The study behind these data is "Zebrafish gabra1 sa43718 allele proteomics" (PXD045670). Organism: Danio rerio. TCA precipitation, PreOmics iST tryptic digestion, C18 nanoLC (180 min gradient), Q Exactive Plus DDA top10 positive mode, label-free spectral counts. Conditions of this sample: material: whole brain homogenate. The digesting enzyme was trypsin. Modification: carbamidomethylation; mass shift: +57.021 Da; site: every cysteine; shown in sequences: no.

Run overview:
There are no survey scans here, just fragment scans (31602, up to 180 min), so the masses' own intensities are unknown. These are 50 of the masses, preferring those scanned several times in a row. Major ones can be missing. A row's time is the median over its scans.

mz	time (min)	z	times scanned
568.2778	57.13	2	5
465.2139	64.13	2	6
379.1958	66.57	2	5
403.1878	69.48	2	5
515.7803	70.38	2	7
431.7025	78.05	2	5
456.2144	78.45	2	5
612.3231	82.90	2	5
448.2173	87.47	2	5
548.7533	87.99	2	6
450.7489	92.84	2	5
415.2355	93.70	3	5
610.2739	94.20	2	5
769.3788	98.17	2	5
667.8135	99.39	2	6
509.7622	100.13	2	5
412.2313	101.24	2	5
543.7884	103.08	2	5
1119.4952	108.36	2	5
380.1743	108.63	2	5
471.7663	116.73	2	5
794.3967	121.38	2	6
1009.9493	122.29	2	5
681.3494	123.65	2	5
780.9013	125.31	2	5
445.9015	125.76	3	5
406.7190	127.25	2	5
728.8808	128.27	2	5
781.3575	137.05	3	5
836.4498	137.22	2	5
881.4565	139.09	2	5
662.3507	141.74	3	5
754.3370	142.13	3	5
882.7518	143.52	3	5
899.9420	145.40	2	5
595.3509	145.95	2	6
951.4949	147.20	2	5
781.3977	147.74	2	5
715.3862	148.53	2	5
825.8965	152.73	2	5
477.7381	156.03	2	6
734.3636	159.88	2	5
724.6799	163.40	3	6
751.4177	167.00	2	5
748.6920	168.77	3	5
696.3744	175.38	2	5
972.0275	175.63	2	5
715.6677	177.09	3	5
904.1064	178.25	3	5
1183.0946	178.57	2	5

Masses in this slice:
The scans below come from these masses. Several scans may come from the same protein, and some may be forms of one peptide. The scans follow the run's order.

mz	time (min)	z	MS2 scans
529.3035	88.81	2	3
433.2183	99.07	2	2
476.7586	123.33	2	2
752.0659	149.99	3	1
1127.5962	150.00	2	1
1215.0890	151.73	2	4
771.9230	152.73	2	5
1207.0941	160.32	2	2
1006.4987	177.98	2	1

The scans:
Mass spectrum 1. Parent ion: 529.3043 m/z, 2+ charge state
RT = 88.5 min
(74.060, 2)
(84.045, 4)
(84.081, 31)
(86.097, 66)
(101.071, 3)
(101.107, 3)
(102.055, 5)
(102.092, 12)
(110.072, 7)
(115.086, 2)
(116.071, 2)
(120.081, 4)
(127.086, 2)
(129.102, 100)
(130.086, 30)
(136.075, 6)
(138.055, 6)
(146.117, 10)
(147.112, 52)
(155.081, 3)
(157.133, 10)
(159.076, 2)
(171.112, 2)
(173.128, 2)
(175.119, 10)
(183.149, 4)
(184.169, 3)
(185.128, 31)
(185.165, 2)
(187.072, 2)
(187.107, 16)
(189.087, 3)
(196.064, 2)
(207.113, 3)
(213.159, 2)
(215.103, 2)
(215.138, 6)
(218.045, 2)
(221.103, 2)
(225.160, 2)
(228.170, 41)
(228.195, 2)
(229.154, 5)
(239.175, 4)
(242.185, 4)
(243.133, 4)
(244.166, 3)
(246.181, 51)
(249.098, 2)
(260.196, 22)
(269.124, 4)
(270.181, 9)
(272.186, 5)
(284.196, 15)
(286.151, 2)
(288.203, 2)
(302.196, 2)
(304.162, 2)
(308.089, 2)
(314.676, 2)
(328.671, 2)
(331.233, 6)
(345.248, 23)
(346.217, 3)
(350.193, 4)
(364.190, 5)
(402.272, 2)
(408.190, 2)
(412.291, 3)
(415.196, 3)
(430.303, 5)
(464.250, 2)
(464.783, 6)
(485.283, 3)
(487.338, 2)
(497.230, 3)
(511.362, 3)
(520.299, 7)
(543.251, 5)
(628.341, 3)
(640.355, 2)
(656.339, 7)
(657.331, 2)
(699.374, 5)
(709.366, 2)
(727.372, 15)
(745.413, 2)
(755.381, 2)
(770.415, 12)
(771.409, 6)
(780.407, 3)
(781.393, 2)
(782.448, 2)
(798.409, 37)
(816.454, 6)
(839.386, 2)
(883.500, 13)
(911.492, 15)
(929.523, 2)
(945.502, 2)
Interpretation: EREQLAALK
Estimated confidence: very strong, 99%
Protein: ATPase inhibitor A, mitochondrial (atp5if1a, A3KNL5)
Fragment matches:
  84.045 immonium E-18
  84.081 immonium K-17
  86.097 immonium L/I
  101.071 immonium Q
  101.107 immonium K
  102.055 a1
  129.102 y1-18
  130.086 y1-17
  147.112 y1
  242.185 y2-18
  260.196 y2
  269.124 b2-17
  286.151 b2
  328.671 b5(2+)
  331.233 y3
  364.190 b6(2+)
  402.272 y4
  415.196 b3
  464.783 y8(2+)
  520.299 prec-18(2+)
  543.251 b4
  628.341 a5
  656.339 b5
  699.374 a6
  709.366 b6-18
  727.372 b6
  770.415 a7
  780.407 b7-18
  798.409 b7
  883.500 a8
  911.492 b8

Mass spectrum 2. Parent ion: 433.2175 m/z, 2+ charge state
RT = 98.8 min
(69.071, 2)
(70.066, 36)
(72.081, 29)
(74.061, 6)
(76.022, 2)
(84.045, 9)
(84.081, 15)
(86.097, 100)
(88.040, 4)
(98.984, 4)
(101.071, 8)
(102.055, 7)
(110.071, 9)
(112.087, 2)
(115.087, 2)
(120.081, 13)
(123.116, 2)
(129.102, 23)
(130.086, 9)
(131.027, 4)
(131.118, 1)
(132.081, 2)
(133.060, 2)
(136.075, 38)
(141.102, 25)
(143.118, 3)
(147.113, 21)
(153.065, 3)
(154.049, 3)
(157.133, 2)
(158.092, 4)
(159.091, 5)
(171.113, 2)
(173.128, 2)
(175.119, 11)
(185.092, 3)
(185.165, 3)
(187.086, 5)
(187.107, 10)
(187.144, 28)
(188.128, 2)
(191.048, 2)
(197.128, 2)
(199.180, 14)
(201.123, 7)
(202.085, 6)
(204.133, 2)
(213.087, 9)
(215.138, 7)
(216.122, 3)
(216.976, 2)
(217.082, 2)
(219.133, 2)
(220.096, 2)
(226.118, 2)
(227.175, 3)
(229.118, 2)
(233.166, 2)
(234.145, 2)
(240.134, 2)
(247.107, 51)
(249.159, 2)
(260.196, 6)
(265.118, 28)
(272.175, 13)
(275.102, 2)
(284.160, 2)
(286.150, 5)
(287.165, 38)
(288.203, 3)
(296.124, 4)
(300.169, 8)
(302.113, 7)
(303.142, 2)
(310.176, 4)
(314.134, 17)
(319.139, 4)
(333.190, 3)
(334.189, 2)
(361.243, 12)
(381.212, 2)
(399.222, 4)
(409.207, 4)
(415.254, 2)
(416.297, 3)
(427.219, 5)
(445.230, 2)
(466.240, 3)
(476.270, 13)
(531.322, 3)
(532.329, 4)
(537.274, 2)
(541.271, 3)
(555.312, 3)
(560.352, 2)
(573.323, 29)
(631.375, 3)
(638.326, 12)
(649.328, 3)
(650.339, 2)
Interpretation: EYPDTLK
Estimated confidence: strong, 95%
Protein: Myoglobin (mb, Q6VN46)
Fragment matches:
  70.066 immonium P
  74.061 immonium T
  84.045 immonium E-18
  84.081 immonium K-17
  86.097 immonium L/I
  88.040 immonium D
  102.055 a1
  129.102 y1-18
  130.086 y1-17
  136.075 immonium Y
  147.113 y1
  185.092 internal PD-28
  187.144 internal TL-28
  197.128 internal TL-18
  213.087 internal PD
  215.138 internal TL
  217.082 internal DT
  260.196 y2
  265.118 a2
  275.102 b2-18
  287.165 y5(2+)
  296.124 internal PDT-18
  314.134 internal PDT
  361.243 y3
  427.219 internal PDTL
  476.270 y4
  555.312 y5-18
  573.323 y5

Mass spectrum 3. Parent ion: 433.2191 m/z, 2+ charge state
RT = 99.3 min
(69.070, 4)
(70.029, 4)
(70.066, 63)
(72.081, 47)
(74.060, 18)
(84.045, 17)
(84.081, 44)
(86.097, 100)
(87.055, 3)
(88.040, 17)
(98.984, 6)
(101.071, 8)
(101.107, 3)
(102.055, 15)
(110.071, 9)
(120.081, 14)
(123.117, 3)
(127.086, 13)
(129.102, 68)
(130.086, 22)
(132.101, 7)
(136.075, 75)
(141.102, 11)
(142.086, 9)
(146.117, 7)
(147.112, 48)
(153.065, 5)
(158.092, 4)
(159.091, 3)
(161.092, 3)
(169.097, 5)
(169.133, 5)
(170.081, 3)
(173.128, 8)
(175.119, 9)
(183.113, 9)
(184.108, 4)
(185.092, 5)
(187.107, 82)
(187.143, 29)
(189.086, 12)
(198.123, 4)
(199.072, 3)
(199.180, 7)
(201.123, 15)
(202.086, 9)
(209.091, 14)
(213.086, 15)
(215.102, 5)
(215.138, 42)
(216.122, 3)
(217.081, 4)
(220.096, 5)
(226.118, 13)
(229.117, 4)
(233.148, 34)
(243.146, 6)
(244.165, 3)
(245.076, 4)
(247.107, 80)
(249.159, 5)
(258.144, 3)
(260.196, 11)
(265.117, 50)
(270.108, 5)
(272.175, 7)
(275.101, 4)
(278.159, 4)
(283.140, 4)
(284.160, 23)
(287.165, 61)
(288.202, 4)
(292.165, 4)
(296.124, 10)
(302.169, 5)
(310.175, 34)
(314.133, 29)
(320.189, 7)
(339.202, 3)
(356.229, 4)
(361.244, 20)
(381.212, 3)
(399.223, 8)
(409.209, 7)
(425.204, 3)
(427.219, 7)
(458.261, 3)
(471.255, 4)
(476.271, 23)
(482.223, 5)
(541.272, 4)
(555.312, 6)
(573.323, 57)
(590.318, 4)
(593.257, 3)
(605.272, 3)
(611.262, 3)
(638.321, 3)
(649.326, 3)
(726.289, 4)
Same precursor as scan 2 and at about the same time. Recurring here: that scan's y1, y2, y3, y4, y5 and y5(2+).
Interpretation: EYPDTLK
Estimated confidence: very strong, 99%
Protein: Myoglobin (mb, Q6VN46)
Fragment matches:
  70.066 immonium P
  74.060 immonium T
  84.045 immonium E-18
  84.081 immonium K-17
  86.097 immonium L/I
  88.040 immonium D
  101.107 immonium K
  102.055 a1
  129.102 y1-18
  130.086 y1-17
  136.075 immonium Y
  147.112 y1
  260.196 y2
  265.117 a2
  275.101 b2-18
  278.159 y5-18(2+)
  287.165 y5(2+)
  296.124 internal PDT-18
  314.133 internal PDT
  361.244 y3
  427.219 internal PDTL
  458.261 y4-18
  476.271 y4
  555.312 y5-18
  573.323 y5

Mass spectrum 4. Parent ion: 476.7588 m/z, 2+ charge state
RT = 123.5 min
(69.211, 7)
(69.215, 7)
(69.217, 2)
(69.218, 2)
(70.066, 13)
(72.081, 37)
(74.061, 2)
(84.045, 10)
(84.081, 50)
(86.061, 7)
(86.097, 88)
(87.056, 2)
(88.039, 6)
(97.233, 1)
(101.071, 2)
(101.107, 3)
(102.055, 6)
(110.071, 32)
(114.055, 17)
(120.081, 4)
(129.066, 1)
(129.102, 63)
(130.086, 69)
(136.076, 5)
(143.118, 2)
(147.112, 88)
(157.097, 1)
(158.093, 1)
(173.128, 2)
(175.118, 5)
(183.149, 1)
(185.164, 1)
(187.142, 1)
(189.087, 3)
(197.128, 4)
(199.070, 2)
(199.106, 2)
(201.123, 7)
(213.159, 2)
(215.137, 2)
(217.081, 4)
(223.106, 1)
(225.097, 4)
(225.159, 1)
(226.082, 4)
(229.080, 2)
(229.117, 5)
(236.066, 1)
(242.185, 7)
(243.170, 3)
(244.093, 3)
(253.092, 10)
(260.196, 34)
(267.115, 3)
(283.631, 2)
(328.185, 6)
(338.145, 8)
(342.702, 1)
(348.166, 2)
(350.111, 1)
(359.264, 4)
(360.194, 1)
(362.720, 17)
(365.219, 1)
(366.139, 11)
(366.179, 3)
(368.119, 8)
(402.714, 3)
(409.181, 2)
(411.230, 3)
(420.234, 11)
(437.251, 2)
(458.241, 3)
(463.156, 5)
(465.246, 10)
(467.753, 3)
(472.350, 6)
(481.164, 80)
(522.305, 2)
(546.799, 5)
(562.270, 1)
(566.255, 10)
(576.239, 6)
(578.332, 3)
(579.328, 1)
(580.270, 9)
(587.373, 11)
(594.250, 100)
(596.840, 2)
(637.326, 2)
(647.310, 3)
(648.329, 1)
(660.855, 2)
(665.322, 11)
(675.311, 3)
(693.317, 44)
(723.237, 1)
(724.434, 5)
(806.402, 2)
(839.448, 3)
Interpretation: (+42.01)-ADHDLVLK
Estimated confidence: very strong, 99%
Protein: Myoglobin (mb, Q6VN46)
Fragment matches:
  72.081 immonium V
  84.081 immonium K-17
  86.061 a1
  86.097 immonium L/I
  88.039 immonium D
  101.107 immonium K
  110.071 immonium H
  114.055 b1
  129.102 y1-18
  130.086 y1-17
  147.112 y1
  185.164 internal LV-28
  201.123 internal DL-28
  213.159 internal LV
  225.097 internal DH-28
  229.080 b2
  229.117 internal DL
  242.185 y2-18
  243.170 y2-17
  253.092 internal DH
  260.196 y2
  328.185 internal DLV
  338.145 a3
  359.264 y3
  362.720 y6(2+)
  366.139 b3
  368.119 internal DHD
  411.230 y7-18(2+)
  420.234 y7(2+)
  463.156 b4-18
  465.246 internal HDLV
  467.753 prec-18(2+)
  472.350 y4
  481.164 b4
  566.255 a5
  576.239 b5-18
  587.373 y5
  594.250 b5
  665.322 a6
  675.311 b6-18
  693.317 b6
  724.434 y6
  806.402 b7

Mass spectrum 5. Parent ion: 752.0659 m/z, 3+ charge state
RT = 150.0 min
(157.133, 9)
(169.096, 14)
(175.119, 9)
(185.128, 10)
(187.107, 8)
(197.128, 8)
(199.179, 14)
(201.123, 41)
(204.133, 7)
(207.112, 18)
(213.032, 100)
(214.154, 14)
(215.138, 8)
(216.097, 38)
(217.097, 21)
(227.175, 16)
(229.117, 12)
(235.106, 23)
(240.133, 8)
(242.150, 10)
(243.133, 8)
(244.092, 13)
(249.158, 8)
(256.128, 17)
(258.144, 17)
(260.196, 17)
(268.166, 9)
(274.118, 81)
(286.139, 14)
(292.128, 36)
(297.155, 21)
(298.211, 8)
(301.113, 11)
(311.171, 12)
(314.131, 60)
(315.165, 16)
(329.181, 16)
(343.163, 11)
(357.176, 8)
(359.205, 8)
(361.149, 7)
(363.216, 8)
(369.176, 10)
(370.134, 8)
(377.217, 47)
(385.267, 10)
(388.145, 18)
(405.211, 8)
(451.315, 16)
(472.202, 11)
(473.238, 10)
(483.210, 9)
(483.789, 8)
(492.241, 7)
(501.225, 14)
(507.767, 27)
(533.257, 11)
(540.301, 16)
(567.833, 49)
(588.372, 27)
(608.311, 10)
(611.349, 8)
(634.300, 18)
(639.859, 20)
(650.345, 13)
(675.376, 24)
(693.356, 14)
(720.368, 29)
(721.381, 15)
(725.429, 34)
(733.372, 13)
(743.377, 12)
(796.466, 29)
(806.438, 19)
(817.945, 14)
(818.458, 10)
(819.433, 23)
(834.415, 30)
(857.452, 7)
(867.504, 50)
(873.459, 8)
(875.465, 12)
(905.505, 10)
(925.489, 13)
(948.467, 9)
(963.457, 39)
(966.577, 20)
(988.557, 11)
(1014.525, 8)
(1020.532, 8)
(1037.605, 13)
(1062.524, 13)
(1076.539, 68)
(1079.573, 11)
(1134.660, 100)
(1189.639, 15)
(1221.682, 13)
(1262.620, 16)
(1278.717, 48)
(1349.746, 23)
Interpretation: FSGISQGDLAGSPAVAAHGATVLK
Estimated confidence: very strong, 99%
Protein: Myoglobin (mb, Q6VN46)
Fragment matches:
  207.112 a2
  216.097 internal AGS
  217.097 b2-18
  235.106 b2
  240.133 internal SGI-18
  242.150 internal LAG
  256.128 internal SPA
  258.144 internal SGI
  260.196 y2
  268.166 internal PAV
  274.118 b3-18
  286.139 internal GDL
  292.128 b3
  301.113 internal QGD
  311.171 internal ISQ-18
  329.181 internal ISQ
  357.176 internal GDLA
  363.216 y7(2+)
  377.217 a4
  388.145 internal SQGD
  405.211 b4
  483.789 y10(2+)
  492.241 b5
  567.833 y12(2+)
  588.372 y6
  611.349 y13(2+)
  639.859 y14(2+)
  675.376 y15(2+)
  725.429 y7
  796.466 y8
  817.945 y18(2+)
  867.504 y9
  873.459 y19-17(2+)
  925.489 y20(2+)
  948.467 b21(2+)
  966.577 y10
  1037.605 y11
  1134.660 y12
  1221.682 y13
  1278.717 y14
  1349.746 y15

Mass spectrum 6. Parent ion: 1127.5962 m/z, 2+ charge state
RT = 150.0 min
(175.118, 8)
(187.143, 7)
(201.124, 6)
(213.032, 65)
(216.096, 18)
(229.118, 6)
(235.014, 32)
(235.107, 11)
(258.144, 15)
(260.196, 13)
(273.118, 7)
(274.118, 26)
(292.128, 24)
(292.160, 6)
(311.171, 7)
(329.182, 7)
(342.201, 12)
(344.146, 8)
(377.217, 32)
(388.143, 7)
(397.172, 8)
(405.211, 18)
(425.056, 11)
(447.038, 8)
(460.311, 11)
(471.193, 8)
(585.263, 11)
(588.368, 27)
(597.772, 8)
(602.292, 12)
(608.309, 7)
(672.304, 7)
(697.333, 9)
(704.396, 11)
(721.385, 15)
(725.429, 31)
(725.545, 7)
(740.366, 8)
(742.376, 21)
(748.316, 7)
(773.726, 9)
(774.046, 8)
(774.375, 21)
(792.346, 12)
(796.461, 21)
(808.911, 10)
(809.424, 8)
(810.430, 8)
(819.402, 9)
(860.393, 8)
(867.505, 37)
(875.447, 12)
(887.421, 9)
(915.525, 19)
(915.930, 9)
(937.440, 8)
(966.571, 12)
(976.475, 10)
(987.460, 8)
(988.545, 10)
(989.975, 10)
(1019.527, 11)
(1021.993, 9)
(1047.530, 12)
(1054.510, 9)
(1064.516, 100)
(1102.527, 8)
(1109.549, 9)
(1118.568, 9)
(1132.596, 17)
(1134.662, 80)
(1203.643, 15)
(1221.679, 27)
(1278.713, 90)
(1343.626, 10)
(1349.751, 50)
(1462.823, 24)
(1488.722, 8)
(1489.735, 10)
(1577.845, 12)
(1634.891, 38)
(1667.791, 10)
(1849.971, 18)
Same neutral mass as scan 5, in a different charge state and at about the same time. Shared peaks include scan 5's y7, y8, y9, y10, y12, y13, y14 and y15.
Interpretation: FSGISQGDLAGSPAVAAHGATVLK
Estimated confidence: very strong, 99%
Protein: Myoglobin (mb, Q6VN46)
Fragment matches:
  201.124 internal IS
  216.096 internal SQ
  229.118 internal DL
  235.107 b2
  258.144 internal SGI
  260.196 y2
  273.118 internal SQG
  274.118 b3-18
  292.128 b3
  311.171 internal ISQ-18
  329.182 internal ISQ
  377.217 a4
  388.143 internal SQGD
  405.211 b4
  460.311 y4
  588.368 y6
  602.292 b6-18
  725.429 y7
  792.346 b8
  796.461 y8
  809.424 y18-17(2+)
  867.505 y9
  887.421 b9-18
  966.571 y10
  976.475 b10
  1102.527 b12-18
  1134.662 y12
  1221.679 y13
  1278.713 y14
  1349.751 y15
  1462.823 y16
  1577.845 y17
  1634.891 y18
  1849.971 y20

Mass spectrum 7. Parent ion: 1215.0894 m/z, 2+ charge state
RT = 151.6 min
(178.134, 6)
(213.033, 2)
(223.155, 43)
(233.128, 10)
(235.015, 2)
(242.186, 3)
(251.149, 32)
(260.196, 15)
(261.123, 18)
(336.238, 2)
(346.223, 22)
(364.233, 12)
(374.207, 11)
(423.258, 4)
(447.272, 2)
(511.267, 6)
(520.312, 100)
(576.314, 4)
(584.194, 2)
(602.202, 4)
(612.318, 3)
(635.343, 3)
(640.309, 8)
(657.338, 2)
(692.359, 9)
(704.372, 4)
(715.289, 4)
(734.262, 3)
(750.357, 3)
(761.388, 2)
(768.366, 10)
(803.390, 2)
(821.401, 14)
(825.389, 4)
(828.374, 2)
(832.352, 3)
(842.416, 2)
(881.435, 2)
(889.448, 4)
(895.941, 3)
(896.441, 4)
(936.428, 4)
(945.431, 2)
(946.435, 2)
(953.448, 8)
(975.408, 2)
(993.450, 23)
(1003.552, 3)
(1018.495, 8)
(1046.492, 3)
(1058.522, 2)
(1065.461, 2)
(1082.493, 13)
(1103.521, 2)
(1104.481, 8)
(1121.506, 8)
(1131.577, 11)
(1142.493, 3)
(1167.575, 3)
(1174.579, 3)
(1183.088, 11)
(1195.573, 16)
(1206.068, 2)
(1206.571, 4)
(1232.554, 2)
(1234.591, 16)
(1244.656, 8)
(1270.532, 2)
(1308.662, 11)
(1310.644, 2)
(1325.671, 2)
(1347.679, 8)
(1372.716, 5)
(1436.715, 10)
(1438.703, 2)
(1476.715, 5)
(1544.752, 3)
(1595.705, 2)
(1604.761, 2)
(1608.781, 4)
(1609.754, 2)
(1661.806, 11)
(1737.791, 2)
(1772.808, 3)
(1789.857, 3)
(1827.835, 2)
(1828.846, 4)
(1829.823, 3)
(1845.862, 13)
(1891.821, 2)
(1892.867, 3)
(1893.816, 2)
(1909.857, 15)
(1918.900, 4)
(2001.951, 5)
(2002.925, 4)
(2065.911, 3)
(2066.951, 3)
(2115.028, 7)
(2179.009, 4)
Interpretation: HIIM(+15.99)EQGQEILQGDEGDPYLK
Estimated confidence: very strong, 99%
Protein: Cofilin-1 (cfl1, Q6TH32)
Fragment matches:
  223.155 a2
  233.128 internal PY-28
  242.186 y2-18
  251.149 b2
  260.196 y2
  261.123 internal PY
  336.238 a3
  346.223 b3-18
  364.233 b3
  374.207 internal IIM(+15.99)
  423.258 y3
  447.272 b4-64
  511.267 b4
  520.312 y4
  576.314 b5-64
  612.318 a5
  635.343 y5
  640.309 b5
  692.359 y6
  704.372 b6-64
  750.357 b6-18
  761.388 b7-64
  768.366 b6
  803.390 y7-18
  821.401 y7
  825.389 b7
  889.448 b8-64
  936.428 y8
  953.448 b8
  993.450 y9
  1018.495 b9-64
  1065.461 b9-17
  1082.493 b9
  1104.481 y10-17
  1121.506 y10
  1131.577 b10-64
  1167.575 a10
  1183.088 prec-64(2+)
  1195.573 b10
  1206.068 prec-18(2+)
  1206.571 prec-17(2+)
  1234.591 y11
  1244.656 b11-64
  1308.662 b11
  1347.679 y12
  1372.716 b12-64
  1436.715 b12
  1476.715 y13
  1604.761 y14
  1661.806 y15
  1737.791 b15
  1789.857 y16
  1845.862 b17-64
  1909.857 b17
  1918.900 y17
  2115.028 y19-64
  2179.009 y19

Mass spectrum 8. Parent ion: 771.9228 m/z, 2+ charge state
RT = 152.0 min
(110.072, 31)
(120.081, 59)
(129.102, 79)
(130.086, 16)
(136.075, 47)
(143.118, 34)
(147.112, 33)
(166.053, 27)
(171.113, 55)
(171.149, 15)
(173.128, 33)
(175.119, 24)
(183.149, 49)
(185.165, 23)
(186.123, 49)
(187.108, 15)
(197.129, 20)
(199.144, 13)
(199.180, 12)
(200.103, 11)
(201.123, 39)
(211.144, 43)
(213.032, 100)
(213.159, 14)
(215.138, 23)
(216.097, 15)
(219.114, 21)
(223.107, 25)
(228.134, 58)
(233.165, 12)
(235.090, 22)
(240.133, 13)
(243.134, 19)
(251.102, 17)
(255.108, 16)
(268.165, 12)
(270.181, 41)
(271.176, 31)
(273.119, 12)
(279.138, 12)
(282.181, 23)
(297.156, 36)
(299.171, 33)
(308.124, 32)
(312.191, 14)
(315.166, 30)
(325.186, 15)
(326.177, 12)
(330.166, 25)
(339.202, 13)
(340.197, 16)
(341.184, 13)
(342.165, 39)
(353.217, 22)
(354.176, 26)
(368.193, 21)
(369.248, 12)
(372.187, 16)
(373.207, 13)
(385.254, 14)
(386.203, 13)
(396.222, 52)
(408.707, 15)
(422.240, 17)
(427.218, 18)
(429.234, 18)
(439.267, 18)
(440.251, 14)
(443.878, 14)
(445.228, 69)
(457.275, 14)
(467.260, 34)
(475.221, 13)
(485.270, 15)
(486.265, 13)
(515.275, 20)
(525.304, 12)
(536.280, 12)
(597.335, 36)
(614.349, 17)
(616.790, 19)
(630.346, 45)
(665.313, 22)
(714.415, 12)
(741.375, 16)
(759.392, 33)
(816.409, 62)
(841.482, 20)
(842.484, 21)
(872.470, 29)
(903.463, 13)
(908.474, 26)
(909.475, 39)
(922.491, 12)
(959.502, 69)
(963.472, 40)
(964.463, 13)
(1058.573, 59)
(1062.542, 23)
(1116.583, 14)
Interpretation: LGGASVVSLEGKPLTD
Estimated confidence: very strong, 99%
Protein: Cofilin-1 (cfl1, Q6TH32)
Fragment matches:
  143.118 a2
  171.113 b2
  216.097 internal GAS
  228.134 b3
  235.090 y2
  271.176 a4
  273.119 internal GGAS
  297.156 internal EGK-18
  299.171 b4
  312.191 internal PLT
  315.166 internal EGK
  330.166 y3-18
  368.193 b5-18
  373.207 internal SVVS
  386.203 b5
  427.218 y4-18
  429.234 internal VSLE
  445.228 y4
  457.275 a6
  467.260 b6-18
  485.270 b6
  630.346 y6
  741.375 y7-18
  759.392 y7
  872.470 y8
  959.502 y9
  1058.573 y10

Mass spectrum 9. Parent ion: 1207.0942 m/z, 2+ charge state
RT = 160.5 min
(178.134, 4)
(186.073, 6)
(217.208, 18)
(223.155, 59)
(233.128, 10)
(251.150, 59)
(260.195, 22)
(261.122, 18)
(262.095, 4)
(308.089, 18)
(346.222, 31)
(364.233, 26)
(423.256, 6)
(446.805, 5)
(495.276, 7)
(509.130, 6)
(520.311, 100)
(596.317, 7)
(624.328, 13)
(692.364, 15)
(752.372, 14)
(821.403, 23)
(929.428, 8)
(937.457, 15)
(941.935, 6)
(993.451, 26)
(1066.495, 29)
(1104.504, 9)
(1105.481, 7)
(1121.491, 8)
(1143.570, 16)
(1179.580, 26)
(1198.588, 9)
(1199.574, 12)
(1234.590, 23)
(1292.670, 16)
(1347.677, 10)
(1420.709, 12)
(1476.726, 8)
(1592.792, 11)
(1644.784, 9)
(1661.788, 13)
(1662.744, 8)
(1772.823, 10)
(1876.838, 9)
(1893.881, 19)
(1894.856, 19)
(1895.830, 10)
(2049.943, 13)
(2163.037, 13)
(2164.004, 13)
Relative to scan 7, this peptide measures about 15.99 Da lighter. The peaks in common include that scan's y6, y7, y9, y10, y11, y12, y13 and y15. Moved by the same mass: scan 7's b4 to 495.276, b5 to 624.328, b6 to 752.372, b8 to 937.457, b9 to 1066.495.
Interpretation: HIIMEQGQEILQGDEGDPYLK
Estimated confidence: very strong, 99%
Protein: Cofilin-1 (cfl1, Q6TH32)
Fragment matches:
  223.155 a2
  233.128 internal PY-28
  251.150 b2
  260.195 y2
  261.122 internal PY
  346.222 b3-18
  364.233 b3
  423.256 y3
  495.276 b4
  520.311 y4
  624.328 b5
  692.364 y6
  752.372 b6
  821.403 y7
  937.457 b8
  993.451 y9
  1066.495 b9
  1104.504 y10-17
  1121.491 y10
  1179.580 b10
  1198.588 prec-17(2+)
  1234.590 y11
  1292.670 b11
  1347.677 y12
  1420.709 b12
  1476.726 y13
  1592.792 b14
  1644.784 y15-17
  1661.788 y15
  1772.823 y16-17
  1876.838 b17-17
  1893.881 b17
  2049.943 y18
  2163.037 y19

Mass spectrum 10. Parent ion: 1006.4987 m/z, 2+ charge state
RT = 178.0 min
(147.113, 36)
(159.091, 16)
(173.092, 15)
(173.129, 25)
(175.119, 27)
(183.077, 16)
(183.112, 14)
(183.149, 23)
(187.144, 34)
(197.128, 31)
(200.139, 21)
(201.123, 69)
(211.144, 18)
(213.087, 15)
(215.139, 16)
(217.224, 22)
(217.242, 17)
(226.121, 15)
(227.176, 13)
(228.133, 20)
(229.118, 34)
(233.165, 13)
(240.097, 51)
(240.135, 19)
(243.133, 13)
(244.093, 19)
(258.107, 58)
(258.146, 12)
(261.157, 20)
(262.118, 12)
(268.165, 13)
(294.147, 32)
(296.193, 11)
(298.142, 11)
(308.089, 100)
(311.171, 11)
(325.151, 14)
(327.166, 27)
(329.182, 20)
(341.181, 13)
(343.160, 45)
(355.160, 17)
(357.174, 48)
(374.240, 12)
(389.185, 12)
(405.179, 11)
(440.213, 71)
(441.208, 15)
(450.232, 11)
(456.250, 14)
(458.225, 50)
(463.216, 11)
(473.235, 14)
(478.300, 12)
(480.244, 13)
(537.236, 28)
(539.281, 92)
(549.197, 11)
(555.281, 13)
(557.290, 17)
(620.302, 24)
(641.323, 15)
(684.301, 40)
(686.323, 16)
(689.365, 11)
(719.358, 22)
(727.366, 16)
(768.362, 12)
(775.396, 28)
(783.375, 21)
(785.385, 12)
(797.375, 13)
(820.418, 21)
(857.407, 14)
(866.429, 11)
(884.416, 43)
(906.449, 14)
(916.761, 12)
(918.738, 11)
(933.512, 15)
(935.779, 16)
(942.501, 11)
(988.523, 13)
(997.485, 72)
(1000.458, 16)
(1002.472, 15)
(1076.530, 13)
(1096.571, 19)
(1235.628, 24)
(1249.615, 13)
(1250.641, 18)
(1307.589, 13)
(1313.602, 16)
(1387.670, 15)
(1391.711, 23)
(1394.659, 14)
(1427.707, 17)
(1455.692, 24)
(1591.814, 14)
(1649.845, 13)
Interpretation: (+42.01)-ASGVTVEETVLTVFNEM(+15.99)K
Estimated confidence: very strong, 99%
Protein: Cofilin-1 (cfl1, Q6TH32)
Fragment matches:
  147.113 y1
  173.092 a2
  183.077 b2-18
  240.097 b3-18
  240.135 internal GVT-18
  258.107 b3
  258.146 internal GVT
  294.147 y2
  329.182 a4
  357.174 b4
  405.179 y3-18
  440.213 b5-18
  458.225 b5
  473.235 y4-64
  537.236 y4
  539.281 b6-18
  557.290 b6
  620.302 y5-64
  684.301 y5
  686.323 b7
  719.358 y12-18(2+)
  783.375 y6
  797.375 b8-18
  820.418 y7-64
  884.416 y7
  906.449 y16(2+)
  997.485 y8
  1096.571 y9
  1455.692 y12
  1591.814 y14-64

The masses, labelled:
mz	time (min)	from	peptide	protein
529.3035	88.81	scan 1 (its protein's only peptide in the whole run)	EREQLAALK	atp5if1a (rests on one peptide)
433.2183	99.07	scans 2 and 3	EYPDTLK	mb
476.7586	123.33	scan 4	(+42.01)-ADHDLVLK	mb
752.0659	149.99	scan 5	FSGISQGDLAGSPAVAAHGATVLK	mb
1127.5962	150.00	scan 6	FSGISQGDLAGSPAVAAHGATVLK	mb
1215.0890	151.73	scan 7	HIIM(+15.99)EQGQEILQGDEGDPYLK	cfl1
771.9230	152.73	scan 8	LGGASVVSLEGKPLTD	cfl1
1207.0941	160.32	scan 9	HIIMEQGQEILQGDEGDPYLK	cfl1
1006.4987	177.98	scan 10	(+42.01)-ASGVTVEETVLTVFNEM(+15.99)K	cfl1

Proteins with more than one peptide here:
- Scans 2, 3, 4, 5 and 6: 3 peptides of Myoglobin (mb, Q6VN46). These scans cover residues 2-9, 32-38 and 43-66 of its 147 residues.
- Scans 7, 8, 9 and 10: 3 peptides of Cofilin-1 (cfl1, Q6TH32). These scans cover residues 2-19, 47-67 and 150-165 of its 165 residues.